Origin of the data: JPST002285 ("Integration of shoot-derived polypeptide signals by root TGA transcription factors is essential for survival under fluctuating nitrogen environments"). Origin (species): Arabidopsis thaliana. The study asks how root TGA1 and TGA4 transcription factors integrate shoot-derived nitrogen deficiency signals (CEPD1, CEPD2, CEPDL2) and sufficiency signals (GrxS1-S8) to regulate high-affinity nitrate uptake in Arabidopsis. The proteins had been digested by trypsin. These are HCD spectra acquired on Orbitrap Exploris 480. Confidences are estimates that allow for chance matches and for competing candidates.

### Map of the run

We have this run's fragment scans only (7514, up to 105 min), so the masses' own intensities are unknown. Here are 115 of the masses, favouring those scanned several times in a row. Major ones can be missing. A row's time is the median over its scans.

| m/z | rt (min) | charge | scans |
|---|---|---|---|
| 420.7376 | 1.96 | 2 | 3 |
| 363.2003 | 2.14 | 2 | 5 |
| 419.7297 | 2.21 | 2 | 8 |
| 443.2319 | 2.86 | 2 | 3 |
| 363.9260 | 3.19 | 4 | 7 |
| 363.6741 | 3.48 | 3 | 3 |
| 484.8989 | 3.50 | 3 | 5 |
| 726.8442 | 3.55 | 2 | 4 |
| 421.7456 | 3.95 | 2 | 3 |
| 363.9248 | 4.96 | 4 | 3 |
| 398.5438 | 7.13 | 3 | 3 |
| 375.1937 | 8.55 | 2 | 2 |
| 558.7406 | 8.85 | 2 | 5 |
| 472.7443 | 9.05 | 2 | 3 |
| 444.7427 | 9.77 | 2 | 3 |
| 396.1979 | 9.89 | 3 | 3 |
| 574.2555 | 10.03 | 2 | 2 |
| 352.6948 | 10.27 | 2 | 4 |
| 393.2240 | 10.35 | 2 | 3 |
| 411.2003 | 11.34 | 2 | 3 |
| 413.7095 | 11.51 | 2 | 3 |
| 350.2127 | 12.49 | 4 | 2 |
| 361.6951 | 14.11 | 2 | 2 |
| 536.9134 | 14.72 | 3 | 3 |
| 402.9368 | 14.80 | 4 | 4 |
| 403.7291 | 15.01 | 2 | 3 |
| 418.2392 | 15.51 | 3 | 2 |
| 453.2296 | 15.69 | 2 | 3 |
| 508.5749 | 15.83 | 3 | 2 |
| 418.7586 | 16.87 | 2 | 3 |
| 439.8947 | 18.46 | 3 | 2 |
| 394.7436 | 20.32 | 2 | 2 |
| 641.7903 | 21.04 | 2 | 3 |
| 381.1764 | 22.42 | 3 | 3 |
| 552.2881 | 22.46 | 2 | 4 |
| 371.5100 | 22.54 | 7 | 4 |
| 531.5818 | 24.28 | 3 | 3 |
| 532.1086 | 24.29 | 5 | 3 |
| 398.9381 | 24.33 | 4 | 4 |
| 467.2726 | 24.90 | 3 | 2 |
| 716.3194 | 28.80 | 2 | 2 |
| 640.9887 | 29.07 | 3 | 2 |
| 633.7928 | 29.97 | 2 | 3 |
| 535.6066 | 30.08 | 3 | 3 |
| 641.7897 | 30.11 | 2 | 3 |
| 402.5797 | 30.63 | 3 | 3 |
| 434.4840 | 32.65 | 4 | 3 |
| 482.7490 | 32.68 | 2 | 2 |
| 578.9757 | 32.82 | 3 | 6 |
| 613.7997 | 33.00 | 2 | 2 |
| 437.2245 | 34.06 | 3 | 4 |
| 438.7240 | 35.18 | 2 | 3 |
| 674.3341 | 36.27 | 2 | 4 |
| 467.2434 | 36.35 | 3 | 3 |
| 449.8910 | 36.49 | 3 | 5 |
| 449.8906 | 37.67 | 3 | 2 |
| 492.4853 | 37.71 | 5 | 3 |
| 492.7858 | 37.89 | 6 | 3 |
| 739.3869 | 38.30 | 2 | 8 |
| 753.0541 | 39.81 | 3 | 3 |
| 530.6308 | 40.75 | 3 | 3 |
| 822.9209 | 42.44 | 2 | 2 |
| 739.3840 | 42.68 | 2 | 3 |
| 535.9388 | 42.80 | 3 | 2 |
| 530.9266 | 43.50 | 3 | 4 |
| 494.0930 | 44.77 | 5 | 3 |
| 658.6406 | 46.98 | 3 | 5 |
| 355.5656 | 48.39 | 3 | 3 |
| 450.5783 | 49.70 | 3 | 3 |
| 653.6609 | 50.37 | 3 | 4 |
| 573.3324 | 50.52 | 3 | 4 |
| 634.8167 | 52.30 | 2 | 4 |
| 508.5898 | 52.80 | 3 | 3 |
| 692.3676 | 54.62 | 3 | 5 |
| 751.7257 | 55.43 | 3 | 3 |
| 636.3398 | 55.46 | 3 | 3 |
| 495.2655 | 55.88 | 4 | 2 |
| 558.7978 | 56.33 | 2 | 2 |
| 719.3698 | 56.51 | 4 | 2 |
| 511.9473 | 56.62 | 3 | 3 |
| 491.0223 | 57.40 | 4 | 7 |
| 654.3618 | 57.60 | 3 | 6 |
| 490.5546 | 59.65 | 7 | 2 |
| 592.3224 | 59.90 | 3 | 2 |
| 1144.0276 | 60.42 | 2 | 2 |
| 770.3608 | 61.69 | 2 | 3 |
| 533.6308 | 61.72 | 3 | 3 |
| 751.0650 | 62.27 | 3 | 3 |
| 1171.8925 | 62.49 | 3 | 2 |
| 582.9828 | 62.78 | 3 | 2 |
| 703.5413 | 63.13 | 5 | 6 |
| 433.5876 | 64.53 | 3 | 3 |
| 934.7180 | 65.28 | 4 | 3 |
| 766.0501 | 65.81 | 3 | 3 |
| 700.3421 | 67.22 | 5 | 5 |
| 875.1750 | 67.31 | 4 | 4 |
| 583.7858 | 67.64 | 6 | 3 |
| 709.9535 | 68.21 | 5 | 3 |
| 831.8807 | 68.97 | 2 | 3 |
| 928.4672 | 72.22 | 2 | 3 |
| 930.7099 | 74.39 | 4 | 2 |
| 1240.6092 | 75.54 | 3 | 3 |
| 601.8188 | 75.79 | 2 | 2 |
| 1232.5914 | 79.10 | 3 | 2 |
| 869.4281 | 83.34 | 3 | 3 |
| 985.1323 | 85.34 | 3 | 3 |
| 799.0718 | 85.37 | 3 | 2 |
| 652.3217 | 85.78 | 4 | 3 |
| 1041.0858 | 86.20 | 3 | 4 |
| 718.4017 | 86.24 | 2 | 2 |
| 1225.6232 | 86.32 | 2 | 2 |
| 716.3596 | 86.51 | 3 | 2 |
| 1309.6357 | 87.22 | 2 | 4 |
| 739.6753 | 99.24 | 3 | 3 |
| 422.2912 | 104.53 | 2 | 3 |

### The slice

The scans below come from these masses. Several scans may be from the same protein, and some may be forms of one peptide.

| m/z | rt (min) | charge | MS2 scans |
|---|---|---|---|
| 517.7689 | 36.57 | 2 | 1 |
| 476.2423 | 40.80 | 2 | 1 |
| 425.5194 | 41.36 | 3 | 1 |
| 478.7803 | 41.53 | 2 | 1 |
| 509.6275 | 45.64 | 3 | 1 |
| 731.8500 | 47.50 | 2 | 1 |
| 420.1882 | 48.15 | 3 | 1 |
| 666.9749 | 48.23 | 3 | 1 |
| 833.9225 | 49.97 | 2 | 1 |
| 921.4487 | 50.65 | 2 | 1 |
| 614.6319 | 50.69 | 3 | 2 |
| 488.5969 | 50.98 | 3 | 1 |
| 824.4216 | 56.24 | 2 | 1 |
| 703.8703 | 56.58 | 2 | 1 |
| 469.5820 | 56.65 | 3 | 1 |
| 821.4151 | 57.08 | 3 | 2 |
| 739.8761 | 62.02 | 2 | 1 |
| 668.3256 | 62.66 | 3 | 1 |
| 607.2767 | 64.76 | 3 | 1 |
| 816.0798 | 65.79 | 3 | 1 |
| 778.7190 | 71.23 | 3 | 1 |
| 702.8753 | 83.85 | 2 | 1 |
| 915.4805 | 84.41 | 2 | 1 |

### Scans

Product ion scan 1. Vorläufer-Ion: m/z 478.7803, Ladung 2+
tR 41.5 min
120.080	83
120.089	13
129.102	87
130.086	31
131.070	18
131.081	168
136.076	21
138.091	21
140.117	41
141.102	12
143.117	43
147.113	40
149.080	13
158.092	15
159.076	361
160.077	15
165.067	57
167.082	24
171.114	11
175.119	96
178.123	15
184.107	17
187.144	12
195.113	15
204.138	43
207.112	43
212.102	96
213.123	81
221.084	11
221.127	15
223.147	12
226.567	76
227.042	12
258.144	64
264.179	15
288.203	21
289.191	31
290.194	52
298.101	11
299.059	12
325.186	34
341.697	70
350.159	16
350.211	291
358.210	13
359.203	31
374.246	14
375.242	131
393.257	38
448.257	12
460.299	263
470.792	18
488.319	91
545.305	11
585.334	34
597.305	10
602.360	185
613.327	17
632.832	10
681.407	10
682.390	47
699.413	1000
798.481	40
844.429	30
Matched peaks:
175.12,y1+
288.20,y2+
488.32,y4+
602.36,y5+
699.41,y6+
350.21,y6++
798.48,y7+
159.08,b2+
258.14,b3+
158.09,y1-NH3+
358.21,y3-NH3+
585.33,y5-NH3+
681.41,y6-H2O+
682.39,y6-NH3+
341.70,y6-NH3++
131.08,a2+
143.12,internal-AV-CO
171.11,internal-AV
184.11,internal-PN-CO
212.10,internal-PN
325.19,internal-PNL
160.08,b2+ isotope
Peptide call: SAVPNLSLR
How sure: 99%

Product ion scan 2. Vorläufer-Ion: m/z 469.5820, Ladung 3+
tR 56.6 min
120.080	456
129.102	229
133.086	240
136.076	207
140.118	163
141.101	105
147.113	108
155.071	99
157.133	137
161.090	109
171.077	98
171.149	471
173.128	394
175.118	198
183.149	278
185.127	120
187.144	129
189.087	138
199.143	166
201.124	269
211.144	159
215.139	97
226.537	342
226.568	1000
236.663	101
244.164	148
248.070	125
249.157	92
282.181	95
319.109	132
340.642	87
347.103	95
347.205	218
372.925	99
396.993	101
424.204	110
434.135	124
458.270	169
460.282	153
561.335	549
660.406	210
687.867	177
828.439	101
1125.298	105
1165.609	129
Matched peaks:
175.12,y1+
347.21,y3+
460.28,y4+
561.34,y5+
660.41,y6+
201.12,b2+
173.13,a2+
319.11,internal-SC[+57.0215]A
347.10,internal-C[+57.0215]AD
434.14,internal-SC[+57.0215]AD
Peptide call: TVSC[+57.0215]ADIVTLATR
How sure: 99%

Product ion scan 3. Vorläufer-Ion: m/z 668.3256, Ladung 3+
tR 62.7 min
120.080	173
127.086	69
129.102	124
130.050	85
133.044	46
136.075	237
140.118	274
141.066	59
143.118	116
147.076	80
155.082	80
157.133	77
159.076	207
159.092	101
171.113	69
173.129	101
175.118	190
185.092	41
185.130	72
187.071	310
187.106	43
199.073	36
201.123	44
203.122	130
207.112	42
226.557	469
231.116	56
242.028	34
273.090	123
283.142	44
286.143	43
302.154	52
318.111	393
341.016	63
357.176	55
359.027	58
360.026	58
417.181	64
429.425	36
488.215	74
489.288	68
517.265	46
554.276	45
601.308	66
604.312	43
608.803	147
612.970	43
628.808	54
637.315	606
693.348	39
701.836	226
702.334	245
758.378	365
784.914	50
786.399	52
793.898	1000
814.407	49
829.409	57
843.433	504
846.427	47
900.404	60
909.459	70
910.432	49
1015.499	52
Matched peaks:
175.12,y1+
489.29,y4+
608.80,y10++
637.32,y11++
701.84,y12++
758.38,y13++
793.90,y14++
843.43,y15++
187.07,b2+
318.11,b3+
417.18,b4+
488.22,b5+
829.41,y7-NH3+
1015.50,y8-NH3+
628.81,y11-NH3++
159.08,a2+
127.09,internal-GP-CO
143.12,internal-VA-CO
155.08,internal-GP
157.13,internal-AL-CO
171.11,internal-VA
185.09,internal-PS
185.13,internal-AL
203.12,internal-MV-CO
231.12,internal-MV
302.15,internal-AMV
159.09,immonium W
702.33,y12++ isotope
Peptide call: DAMVALEGPSWEVETGRR
How sure: 99%

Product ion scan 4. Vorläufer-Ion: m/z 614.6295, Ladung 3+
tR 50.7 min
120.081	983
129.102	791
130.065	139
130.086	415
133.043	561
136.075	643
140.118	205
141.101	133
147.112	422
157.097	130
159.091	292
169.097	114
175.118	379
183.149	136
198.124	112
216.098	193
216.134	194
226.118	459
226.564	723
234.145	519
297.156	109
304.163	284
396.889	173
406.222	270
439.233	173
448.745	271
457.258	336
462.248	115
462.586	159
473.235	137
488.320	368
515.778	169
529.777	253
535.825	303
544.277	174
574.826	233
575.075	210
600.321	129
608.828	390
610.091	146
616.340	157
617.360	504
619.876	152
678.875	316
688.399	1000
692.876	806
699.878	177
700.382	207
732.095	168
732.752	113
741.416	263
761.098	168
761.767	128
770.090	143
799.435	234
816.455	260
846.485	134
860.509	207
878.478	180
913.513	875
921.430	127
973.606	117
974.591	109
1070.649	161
Matched peaks:
175.12,y1+
488.32,y4+
617.36,y5+
688.40,y6+
816.46,y7+
913.51,y8+
457.26,y8++
157.10,b2+
304.16,b3+
799.44,y7-NH3+
448.75,y8-NH3++
129.10,a2+
297.16,internal-PQA
120.08,immonium F
133.04,immonium C(cam)
136.08,immonium Y
Peptide call: VGFYSQSC[+57.0215]PQAETIVR
How sure: 90%

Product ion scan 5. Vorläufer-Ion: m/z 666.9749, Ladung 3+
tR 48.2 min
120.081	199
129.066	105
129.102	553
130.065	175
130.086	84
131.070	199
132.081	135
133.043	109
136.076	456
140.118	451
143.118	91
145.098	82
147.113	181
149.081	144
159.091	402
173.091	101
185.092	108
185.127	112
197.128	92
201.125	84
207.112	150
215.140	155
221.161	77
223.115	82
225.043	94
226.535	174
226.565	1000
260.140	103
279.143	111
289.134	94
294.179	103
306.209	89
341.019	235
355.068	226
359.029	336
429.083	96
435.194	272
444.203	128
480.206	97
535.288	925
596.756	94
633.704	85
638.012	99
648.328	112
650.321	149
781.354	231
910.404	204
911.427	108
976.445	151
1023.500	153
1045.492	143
Matched peaks:
147.11,y1+
294.18,y2+
535.29,y5+
650.32,y6+
781.35,y7+
910.40,y8+
1023.50,y9+
289.13,b2+
976.45,b9+
129.10,y1-H2O+
130.09,y1-NH3+
911.43,y17-NH3++
444.20,b8-H2O++
480.21,b9-NH3++
133.04,a1+
120.08,immonium F
Peptide call: C[+57.0215]KPTDTTTALEMDPGSFK
How sure: 90%

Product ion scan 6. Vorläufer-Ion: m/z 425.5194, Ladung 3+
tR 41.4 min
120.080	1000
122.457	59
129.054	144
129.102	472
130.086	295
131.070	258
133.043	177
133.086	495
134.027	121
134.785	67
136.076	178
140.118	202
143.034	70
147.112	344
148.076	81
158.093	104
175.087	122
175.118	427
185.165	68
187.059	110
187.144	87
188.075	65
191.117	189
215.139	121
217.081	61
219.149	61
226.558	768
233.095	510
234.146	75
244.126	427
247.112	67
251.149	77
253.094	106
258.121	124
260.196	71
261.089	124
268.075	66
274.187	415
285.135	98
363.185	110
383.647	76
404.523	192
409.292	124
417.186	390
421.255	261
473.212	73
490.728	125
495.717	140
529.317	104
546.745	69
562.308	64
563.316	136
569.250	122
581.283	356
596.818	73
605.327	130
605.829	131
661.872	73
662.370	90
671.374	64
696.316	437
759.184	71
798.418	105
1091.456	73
Matched peaks:
175.12,y1+
274.19,y2+
421.26,y3+
581.28,y4+
696.32,y5+
417.19,y6++
490.73,y7++
158.09,y1-NH3+
120.08,immonium F
133.04,immonium C(cam)
Peptide call: M[+15.9949]FFHDC[+57.0215]FVR
How sure: 99%

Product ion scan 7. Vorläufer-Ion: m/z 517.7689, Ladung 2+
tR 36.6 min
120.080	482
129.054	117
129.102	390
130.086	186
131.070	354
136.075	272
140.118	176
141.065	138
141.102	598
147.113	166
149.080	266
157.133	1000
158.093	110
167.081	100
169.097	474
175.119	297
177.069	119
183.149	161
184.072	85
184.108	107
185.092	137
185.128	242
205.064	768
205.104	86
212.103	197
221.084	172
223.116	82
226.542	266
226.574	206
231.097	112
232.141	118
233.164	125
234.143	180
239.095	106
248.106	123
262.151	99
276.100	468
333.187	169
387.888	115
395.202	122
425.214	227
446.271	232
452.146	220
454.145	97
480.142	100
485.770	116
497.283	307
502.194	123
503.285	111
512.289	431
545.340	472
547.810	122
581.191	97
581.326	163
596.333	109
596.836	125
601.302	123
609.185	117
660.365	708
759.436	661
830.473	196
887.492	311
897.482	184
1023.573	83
Matched peaks:
175.12,y1+
232.14,y2+
333.19,y3+
446.27,y4+
545.34,y5+
660.37,y6+
759.44,y7+
830.47,y8+
887.49,y9+
205.06,b2+
276.10,b3+
158.09,y1-NH3+
141.07,b2-CH4SO+
212.10,b3-CH4SO+
177.07,a2+
248.11,a3+
485.77,parent-CH4SO++
Peptide call: M[+15.9949]GAVDVLTGR
How sure: 99%

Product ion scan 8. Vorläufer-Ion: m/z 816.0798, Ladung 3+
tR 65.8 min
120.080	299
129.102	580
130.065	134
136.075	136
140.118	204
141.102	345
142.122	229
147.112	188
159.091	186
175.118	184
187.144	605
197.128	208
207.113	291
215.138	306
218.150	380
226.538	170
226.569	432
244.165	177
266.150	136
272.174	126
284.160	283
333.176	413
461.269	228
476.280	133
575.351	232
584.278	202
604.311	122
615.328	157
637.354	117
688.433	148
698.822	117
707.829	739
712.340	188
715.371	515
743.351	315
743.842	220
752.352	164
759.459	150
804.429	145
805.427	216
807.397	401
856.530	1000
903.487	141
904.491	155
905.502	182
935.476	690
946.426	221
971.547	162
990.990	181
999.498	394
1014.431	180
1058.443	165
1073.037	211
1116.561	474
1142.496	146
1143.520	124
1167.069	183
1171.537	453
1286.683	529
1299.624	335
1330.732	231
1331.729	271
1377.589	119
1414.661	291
Matched peaks:
175.12,y1+
476.28,y4+
575.35,y5+
688.43,y6+
759.46,y7+
856.53,y8+
971.55,y9+
1286.68,y12+
935.48,y18++
999.50,y19++
1073.04,y20++
1116.56,y21++
1167.07,y22++
215.14,b2+
990.99,y19-NH3++
197.13,b2-H2O+
284.16,b3-H2O+
187.14,a2+
120.08,immonium F
Peptide call: ITSFQGTGRPDPSMDPALVTSLR
How sure: 90%

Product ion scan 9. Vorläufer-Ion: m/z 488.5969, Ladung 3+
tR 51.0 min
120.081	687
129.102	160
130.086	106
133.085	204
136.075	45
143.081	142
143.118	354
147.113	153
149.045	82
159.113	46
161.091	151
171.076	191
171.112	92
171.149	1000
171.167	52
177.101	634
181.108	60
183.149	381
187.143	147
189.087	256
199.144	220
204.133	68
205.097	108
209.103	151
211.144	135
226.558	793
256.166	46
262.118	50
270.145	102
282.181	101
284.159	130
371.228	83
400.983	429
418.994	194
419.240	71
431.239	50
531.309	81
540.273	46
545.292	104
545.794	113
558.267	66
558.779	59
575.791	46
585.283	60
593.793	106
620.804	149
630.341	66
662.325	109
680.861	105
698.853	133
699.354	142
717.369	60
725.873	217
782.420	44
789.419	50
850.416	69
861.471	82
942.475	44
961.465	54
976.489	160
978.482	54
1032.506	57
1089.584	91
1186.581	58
Matched peaks:
147.11,y1+
531.31,y5+
861.47,y8+
431.24,y8++
976.49,y9+
1089.58,y10+
545.29,y10++
630.34,y12++
205.10,b2+
262.12,b3+
129.10,y1-H2O+
130.09,y1-NH3+
371.23,y3-H2O+
177.10,a2+
256.17,internal-AAL
120.08,immonium F
545.79,y10++ isotope
Peptide call: GFGIIDDSKAALEK
How sure: 99%

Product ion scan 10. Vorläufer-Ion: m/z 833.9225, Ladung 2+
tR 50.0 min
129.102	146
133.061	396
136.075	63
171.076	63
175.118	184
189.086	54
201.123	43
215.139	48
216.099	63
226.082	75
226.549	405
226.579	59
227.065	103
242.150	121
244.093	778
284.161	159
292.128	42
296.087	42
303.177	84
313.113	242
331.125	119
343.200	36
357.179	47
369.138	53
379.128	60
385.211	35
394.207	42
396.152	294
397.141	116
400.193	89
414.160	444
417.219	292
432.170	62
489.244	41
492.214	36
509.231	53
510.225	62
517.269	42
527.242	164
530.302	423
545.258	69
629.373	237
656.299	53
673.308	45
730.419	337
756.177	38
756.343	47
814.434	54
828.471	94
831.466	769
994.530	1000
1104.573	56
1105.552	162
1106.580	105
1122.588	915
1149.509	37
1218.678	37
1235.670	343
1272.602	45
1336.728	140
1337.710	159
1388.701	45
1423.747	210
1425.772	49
Matched peaks:
175.12,y1+
303.18,y2+
417.22,y3+
530.30,y4+
629.37,y5+
730.42,y6+
831.47,y7+
994.53,y8+
1122.59,y9+
1235.67,y10+
1336.73,y11+
1423.75,y12+
244.09,b2+
331.13,b3+
432.17,b4+
545.26,b5+
673.31,b6+
400.19,y3-NH3+
814.43,y7-NH3+
1104.57,y9-H2O+
1105.55,y9-NH3+
226.08,b2-H2O+
227.07,b2-NH3+
313.11,b3-H2O+
414.16,b4-H2O+
527.24,b5-H2O+
216.10,a2+
171.08,internal-ST-H2O
189.09,internal-ST
201.12,internal-TV
215.14,internal-TL
242.15,internal-LQ
292.13,internal-QY
343.20,internal-TLQ
136.08,immonium Y
Peptide call: DQSTLQYTTVINQR
How sure: 99%

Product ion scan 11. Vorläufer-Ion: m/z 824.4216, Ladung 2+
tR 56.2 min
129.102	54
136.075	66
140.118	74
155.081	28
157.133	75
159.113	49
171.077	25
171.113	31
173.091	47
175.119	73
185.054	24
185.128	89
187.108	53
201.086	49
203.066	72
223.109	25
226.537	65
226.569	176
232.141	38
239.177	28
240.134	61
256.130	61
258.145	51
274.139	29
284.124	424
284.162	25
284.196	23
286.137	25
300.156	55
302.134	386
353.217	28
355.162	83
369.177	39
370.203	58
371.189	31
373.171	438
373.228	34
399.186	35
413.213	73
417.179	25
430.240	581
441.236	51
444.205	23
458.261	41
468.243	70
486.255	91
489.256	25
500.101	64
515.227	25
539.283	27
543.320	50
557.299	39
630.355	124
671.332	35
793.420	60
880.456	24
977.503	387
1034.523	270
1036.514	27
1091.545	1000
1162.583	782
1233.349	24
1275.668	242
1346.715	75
Matched peaks:
175.12,y1+
232.14,y2+
430.24,y4+
543.32,y5+
630.36,y6+
793.42,y7+
880.46,y8+
977.50,y9+
489.26,y9++
1034.52,y10+
1091.55,y11+
1162.58,y12+
1275.67,y13+
1346.72,y14+
203.07,b2+
302.13,b3+
373.17,b4+
486.26,b5+
671.33,b8+
413.21,y4-NH3+
185.05,b2-H2O+
284.12,b3-H2O+
355.16,b4-H2O+
468.24,b5-H2O+
539.28,b6-H2O+
274.14,a3+
458.26,a5+
155.08,internal-GP
157.13,internal-AL-CO
159.11,internal-SV-CO
171.11,internal-VA
185.13,internal-AL
187.11,internal-SV
240.13,internal-SVA-H2O
256.13,internal-PTG
258.15,internal-SVA
284.20,internal-VAL
136.08,immonium Y
Peptide call: DSVALAGGPSYSIPTGR
How sure: 99%

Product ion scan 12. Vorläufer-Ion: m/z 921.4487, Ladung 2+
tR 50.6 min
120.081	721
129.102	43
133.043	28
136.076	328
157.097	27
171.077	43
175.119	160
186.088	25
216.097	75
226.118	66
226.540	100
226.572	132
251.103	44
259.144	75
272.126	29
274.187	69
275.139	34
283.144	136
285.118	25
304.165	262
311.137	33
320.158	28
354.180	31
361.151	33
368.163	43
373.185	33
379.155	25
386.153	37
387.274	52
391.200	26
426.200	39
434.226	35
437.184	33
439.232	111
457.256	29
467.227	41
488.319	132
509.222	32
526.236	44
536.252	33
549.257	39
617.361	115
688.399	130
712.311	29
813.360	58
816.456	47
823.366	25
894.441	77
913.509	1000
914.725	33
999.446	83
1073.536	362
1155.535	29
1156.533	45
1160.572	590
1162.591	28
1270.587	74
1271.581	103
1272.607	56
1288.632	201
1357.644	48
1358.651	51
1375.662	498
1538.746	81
The same neutral mass as scan 4, in a different charge state and at about the same time. The peaks in common include that scan's b3+, y1+, y4+, y5+, y6+, y7+, y8+ and y8++.
Matched peaks:
175.12,y1+
274.19,y2+
387.27,y3+
488.32,y4+
617.36,y5+
688.40,y6+
816.46,y7+
913.51,y8+
457.26,y8++
1073.54,y9+
1160.57,y10+
1288.63,y11+
1375.66,y12+
157.10,b2+
304.17,b3+
467.23,b4+
1357.64,y12-H2O+
536.25,b5-H2O+
129.10,a2+
439.23,a4+
216.10,internal-SQ
226.12,internal-PQ
251.10,internal-YS
283.14,internal-FY-CO
311.14,internal-FY
368.16,internal-GFY
426.20,internal-PQAE
120.08,immonium F
133.04,immonium C(cam)
136.08,immonium Y
1358.65,y12-H2O+ isotope
Peptide call: VGFYSQSC[+57.0215]PQAETIVR
How sure: 99%

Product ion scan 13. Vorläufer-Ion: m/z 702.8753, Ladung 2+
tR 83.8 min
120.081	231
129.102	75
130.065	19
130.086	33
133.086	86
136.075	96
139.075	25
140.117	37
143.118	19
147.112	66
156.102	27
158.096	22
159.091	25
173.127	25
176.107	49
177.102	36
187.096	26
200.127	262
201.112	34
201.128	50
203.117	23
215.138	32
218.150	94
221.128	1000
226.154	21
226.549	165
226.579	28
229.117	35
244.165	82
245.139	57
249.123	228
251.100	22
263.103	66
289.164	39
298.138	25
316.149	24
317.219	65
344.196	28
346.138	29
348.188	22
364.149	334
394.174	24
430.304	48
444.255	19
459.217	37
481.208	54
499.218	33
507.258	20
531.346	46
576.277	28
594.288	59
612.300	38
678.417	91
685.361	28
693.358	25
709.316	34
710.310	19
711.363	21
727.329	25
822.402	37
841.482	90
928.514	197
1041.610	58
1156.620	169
Matched peaks:
147.11,y1+
218.15,y2+
317.22,y3+
430.30,y4+
531.35,y5+
678.42,y6+
841.48,y7+
928.51,y8+
1156.62,y10+
249.12,b2+
364.15,b3+
727.33,b6+
129.10,y1-H2O+
130.09,y1-NH3+
346.14,b3-H2O+
709.32,b6-H2O+
221.13,a2+
215.14,internal-TL
229.12,internal-DL
251.10,internal-SY
263.10,internal-FD
298.14,internal-DLS-H2O
316.15,internal-DLS
499.22,internal-SYFT
120.08,immonium F
136.08,immonium Y
Peptide call: TFDLSYFTLVAK
How sure: 99%

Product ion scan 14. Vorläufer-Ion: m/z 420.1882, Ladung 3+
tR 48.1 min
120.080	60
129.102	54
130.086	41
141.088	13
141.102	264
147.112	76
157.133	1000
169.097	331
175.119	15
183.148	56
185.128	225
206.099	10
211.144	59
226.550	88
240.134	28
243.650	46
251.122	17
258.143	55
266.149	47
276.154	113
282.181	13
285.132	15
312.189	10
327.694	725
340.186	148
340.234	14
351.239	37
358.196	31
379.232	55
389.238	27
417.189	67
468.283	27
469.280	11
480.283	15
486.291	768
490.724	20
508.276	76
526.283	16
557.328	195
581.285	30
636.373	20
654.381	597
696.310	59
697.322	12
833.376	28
Against scan 6, the neutral mass is about 15.99 Da lighter. Recurring here: that scan's y1+, y4+, y5+, y6++ and y7++.
Matched peaks:
175.12,y1+
581.29,y4+
696.31,y5+
833.38,y6+
417.19,y6++
490.72,y7++
251.12,a2+
120.08,immonium F
Peptide call: MFFHDC[+57.0215]FVR
How sure: 90%

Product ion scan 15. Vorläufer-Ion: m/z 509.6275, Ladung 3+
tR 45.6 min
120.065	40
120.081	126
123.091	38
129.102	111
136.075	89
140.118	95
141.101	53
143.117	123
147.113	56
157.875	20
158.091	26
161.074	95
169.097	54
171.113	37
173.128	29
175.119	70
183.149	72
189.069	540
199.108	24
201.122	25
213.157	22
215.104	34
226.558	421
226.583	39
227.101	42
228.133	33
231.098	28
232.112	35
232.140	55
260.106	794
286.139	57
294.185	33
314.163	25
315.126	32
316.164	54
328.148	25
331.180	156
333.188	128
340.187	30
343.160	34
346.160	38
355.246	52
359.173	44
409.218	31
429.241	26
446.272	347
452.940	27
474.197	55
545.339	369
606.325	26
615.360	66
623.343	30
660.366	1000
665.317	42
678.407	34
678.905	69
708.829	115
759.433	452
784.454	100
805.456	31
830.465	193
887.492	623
Matched peaks: no ion series assigned
Peptide call: unidentified
Several fragments fit a peptide of similar m/z: MGAVDVLTGR, charge 2, m/z 509.77; its peaks: y1+ 175.12, b2+ 189.07, y2+ 232.14, b3+ 260.11, y3+ 333.19, b4+ 359.17, y4+ 446.27, y5+ 545.34, y6+ 660.37, y7+ 759.43, y9+ 887.49

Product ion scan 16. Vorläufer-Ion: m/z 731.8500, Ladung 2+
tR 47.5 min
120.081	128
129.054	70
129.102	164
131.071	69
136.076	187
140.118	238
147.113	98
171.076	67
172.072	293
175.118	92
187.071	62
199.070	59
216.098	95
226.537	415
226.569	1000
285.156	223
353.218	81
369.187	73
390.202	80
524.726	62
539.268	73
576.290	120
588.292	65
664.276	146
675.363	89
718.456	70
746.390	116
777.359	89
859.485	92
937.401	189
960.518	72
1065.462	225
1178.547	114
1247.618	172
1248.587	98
Matched peaks:
175.12,y1+
390.20,y3+
576.29,y4+
675.36,y5+
746.39,y6+
859.49,y7+
960.52,y8+
1247.62,y11+
216.10,b2+
199.07,b2-NH3+
Peptide call: SQGDDTLAVWSQR
How sure: 99%

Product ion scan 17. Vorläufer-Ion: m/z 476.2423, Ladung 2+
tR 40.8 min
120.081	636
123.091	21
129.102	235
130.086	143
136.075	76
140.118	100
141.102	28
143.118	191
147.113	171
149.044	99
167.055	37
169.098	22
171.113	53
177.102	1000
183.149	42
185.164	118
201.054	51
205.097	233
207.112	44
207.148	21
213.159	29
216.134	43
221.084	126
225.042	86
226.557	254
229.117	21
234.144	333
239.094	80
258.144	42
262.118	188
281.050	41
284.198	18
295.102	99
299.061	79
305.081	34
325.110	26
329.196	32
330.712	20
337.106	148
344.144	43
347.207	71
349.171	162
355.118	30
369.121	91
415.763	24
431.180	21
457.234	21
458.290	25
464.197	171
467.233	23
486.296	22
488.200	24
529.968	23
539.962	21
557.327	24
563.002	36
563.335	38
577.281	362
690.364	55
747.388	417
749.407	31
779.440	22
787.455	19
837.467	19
Relative to scan 9, the neutral mass is about 512.30 Da lighter. Recurring here: that scan's b2+, b3+ and y1+. Shifted by that mass: scan 9's y8+ to 349.17 (y3+ here), y9+ to 464.20 (y4+ here), y10+ to 577.28 (y5+ here).
Matched peaks:
147.11,y1+
234.14,y2+
349.17,y3+
464.20,y4+
577.28,y5+
690.36,y6+
747.39,y7+
205.10,b2+
262.12,b3+
129.10,y1-H2O+
130.09,y1-NH3+
216.13,y2-H2O+
177.10,a2+
467.23,parent-H2O++
143.12,internal-GI-CO
171.11,internal-GI
229.12,internal-ID
284.20,internal-GII
344.14,internal-IDD
120.08,immonium F
Peptide call: GFGIIDDSK
How sure: 99%

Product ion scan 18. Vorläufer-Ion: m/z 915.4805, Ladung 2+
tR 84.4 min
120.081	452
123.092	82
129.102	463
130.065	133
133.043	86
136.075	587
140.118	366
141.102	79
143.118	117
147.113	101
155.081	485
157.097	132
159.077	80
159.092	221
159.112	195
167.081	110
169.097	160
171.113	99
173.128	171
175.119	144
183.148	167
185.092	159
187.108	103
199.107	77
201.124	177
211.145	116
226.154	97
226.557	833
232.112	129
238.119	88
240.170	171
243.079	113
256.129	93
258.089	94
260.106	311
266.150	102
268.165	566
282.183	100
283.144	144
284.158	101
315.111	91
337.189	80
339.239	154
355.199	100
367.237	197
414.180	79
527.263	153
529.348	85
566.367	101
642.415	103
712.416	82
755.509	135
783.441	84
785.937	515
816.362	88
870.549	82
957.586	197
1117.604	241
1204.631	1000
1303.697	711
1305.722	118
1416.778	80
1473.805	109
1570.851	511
Matched peaks:
175.12,y1+
529.35,y5+
755.51,y7+
870.55,y8+
957.59,y9+
1117.60,y10+
1204.63,y11+
1303.70,y12+
1416.78,y13+
1473.81,y14+
1570.85,y15+
785.94,y15++
260.11,b2+
414.18,b4+
527.26,b5+
232.11,a2+
268.17,internal-PGI
315.11,internal-C[+57.0215]PG
133.04,immonium C(cam)
Peptide call: VC[+57.0215]PGIVSC[+57.0215]SDILALVAR
How sure: 99%

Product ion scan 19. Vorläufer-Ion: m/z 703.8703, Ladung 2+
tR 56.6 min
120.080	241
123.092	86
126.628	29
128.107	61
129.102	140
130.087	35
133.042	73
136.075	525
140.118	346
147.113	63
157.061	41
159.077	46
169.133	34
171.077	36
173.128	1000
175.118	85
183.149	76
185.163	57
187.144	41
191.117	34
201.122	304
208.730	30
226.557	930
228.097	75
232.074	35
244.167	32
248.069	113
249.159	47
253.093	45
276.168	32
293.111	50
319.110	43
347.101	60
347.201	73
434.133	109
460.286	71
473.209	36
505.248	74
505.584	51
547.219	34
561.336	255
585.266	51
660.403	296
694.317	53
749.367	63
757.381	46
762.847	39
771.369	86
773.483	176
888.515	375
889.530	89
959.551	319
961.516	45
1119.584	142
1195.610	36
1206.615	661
The same neutral mass as scan 2, in a different charge state and at about the same time. Recurring here: scan 2's b2+, y1+, y3+, y4+, y5+ and y6+.
Matched peaks:
175.12,y1+
276.17,y2+
347.20,y3+
460.29,y4+
561.34,y5+
660.40,y6+
773.48,y7+
888.52,y8+
959.55,y9+
1119.58,y10+
1206.62,y11+
201.12,b2+
173.13,a2+
232.07,internal-C[+57.0215]A
248.07,internal-SC[+57.0215]
347.10,internal-C[+57.0215]AD
434.13,internal-SC[+57.0215]AD
133.04,immonium C(cam)
Peptide call: TVSC[+57.0215]ADIVTLATR
How sure: 99%

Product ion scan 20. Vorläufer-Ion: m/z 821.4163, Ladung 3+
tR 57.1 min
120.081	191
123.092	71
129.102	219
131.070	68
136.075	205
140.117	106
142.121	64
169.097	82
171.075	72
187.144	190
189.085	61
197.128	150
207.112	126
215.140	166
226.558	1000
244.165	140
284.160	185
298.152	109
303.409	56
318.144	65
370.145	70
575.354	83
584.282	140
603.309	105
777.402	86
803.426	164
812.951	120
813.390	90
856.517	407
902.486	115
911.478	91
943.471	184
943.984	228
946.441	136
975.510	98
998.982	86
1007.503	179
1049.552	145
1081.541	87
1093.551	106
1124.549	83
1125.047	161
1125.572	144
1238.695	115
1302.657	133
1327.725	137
Against scan 8, the neutral mass is about 16.01 Da heavier. Recurring here: that scan's b2+, y5+ and y8+. Shifted by that mass, divided by the ion's charge: scan 8's y18++ to 943.47, y19++ to 1007.50, y21++ to 1124.55.
Matched peaks:
575.35,y5+
856.52,y8+
603.31,y11++
1302.66,y12+
943.47,y18++
1007.50,y19++
1124.55,y21++
215.14,b2+
911.48,y18-CH4SO++
998.98,y19-NH3++
197.13,b2-H2O+
284.16,b3-H2O+
187.14,a2+
120.08,immonium F
1125.05,y21++ isotope
Peptide call: ITSFQGTGRPDPSM[+15.9949]DPALVTSLR
How sure: 90%

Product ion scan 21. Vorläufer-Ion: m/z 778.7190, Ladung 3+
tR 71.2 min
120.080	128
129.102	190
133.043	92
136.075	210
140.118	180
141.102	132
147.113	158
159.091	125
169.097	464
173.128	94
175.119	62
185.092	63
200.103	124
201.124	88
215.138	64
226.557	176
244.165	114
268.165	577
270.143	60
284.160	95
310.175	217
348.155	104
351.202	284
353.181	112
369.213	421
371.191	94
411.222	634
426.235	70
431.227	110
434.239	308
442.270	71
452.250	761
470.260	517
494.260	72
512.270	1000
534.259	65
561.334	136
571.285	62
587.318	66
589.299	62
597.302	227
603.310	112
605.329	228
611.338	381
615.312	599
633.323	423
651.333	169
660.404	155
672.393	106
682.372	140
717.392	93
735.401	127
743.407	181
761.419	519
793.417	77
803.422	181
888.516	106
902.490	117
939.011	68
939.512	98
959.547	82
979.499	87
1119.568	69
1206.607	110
Relative to scan 19, the neutral mass is about 927.41 Da heavier. Shared peaks include that scan's y1+, y5+, y6+, y8+, y9+, y10+ and y11+.
Matched peaks:
175.12,y1+
561.33,y5+
660.40,y6+
888.52,y8+
959.55,y9+
1119.57,y10+
1206.61,y11+
200.10,b2+
442.27,y4-H2O+
133.04,immonium C(cam)
Peptide call: AQLEAAC[+57.0215]PSTVSC[+57.0215]ADIVTLATR
How sure: 90%

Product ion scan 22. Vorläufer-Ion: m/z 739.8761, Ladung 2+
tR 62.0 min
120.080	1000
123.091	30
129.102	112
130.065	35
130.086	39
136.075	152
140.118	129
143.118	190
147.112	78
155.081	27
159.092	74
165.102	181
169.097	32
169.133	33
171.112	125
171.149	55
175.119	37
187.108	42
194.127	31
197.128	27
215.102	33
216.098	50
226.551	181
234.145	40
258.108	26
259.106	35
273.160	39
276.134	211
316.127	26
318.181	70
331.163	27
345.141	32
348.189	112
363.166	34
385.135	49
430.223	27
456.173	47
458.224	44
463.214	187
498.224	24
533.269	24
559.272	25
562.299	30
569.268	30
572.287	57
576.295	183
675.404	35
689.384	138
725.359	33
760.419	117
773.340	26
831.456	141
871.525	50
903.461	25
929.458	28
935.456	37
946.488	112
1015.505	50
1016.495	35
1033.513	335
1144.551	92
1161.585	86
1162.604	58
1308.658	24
Matched peaks:
147.11,y1+
234.15,y2+
348.19,y3+
463.21,y4+
576.30,y5+
689.38,y6+
760.42,y7+
831.46,y8+
946.49,y9+
1033.51,y10+
1161.59,y11+
1308.66,y12+
171.11,b2+
318.18,b3+
533.27,b5+
903.46,b9+
129.10,y1-H2O+
130.09,y1-NH3+
331.16,y3-NH3+
559.27,y5-NH3+
929.46,y9-NH3+
1015.51,y10-H2O+
1016.50,y10-NH3+
1144.55,y11-NH3+
572.29,y11-H2O++
773.34,b8-NH3+
143.12,a2+
216.10,internal-QS
258.11,internal-DAA
276.13,internal-FQ
345.14,internal-SDAA
363.17,internal-FQS
120.08,immonium F
Peptide call: GLFQSDAALLDNSK
How sure: 99%

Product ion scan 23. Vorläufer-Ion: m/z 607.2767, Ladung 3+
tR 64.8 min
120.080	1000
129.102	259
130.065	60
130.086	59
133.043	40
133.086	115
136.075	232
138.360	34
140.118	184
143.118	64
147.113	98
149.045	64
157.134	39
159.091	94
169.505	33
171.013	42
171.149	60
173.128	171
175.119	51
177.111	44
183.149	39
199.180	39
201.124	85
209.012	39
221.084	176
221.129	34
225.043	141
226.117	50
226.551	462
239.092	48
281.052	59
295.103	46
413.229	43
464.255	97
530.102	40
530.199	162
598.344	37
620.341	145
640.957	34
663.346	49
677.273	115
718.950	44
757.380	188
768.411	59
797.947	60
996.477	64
Matched peaks:
147.11,y1+
464.26,y4+
620.34,y6+
996.48,y9+
530.20,b5+
677.27,b6+
129.10,y1-H2O+
130.09,y1-NH3+
120.08,immonium F
Peptide call: THGSM[+15.9949]FFNDFGVSMVK
How sure: 90%

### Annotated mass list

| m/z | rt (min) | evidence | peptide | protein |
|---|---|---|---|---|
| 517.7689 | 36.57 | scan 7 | M[+15.9949]GAVDVLTGR | PER57 |
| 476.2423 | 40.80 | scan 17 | GFGIIDDSK | PER27 |
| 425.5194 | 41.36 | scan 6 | M[+15.9949]FFHDC[+57.0215]FVR | PER27 (or a close relative) |
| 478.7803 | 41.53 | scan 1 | SAVPNLSLR | PER27 |
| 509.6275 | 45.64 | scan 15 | unassigned | - |
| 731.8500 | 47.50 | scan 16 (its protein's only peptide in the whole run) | SQGDDTLAVWSQR | CuAOalpha2 (or a close relative) (rests on one peptide) |
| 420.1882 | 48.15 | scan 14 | MFFHDC[+57.0215]FVR | PER27 (or a close relative) |
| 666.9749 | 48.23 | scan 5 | C[+57.0215]KPTDTTTALEMDPGSFK | PER27 (or a close relative) |
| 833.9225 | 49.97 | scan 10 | DQSTLQYTTVINQR | Peptidase A1 domain-containing protein (A0A5S9SDS5) |
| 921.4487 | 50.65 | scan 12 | VGFYSQSC[+57.0215]PQAETIVR | PER57 |
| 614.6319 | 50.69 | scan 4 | VGFYSQSC[+57.0215]PQAETIVR | PER57 |
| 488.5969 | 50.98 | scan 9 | GFGIIDDSKAALEK | PER27 |
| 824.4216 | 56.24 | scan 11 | DSVALAGGPSYSIPTGR | PER57 |
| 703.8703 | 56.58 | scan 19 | TVSC[+57.0215]ADIVTLATR | PER57 (or a close relative) |
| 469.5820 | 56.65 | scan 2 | TVSC[+57.0215]ADIVTLATR | PER57 (or a close relative) |
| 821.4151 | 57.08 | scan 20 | ITSFQGTGRPDPSM[+15.9949]DPALVTSLR | PER57 |
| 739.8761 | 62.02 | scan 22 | GLFQSDAALLDNSK | PER27 |
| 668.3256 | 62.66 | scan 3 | DAMVALEGPSWEVETGRR | PER27 |
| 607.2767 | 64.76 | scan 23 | THGSM[+15.9949]FFNDFGVSMVK | PER27 |
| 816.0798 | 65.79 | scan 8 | ITSFQGTGRPDPSMDPALVTSLR | PER57 |
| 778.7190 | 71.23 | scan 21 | AQLEAAC[+57.0215]PSTVSC[+57.0215]ADIVTLATR | PER57 |
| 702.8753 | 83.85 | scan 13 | TFDLSYFTLVAK | PER27 |
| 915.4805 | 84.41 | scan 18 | VC[+57.0215]PGIVSC[+57.0215]SDILALVAR | PER27 |

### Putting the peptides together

- Scans 1, 3, 5, 6, 9, 13, 14, 17, 18, 22 and 23: 10 peptides of Peroxidase 27 (PER27, Q43735). These scans cover residues 63-71, 89-146, 228-257, 260-273 and 284-299 of its 321 residues. 2 of the peptides could also come from a close relative.
- Scans 2, 4, 7, 8, 11, 12, 19, 20 and 21: 6 peptides of Peroxidase 57 (PER57, Q43729). These scans cover residues 26-41, 103-141, 199-221 and 292-301 of its 313 residues. 1 of the peptides could also come from a close relative.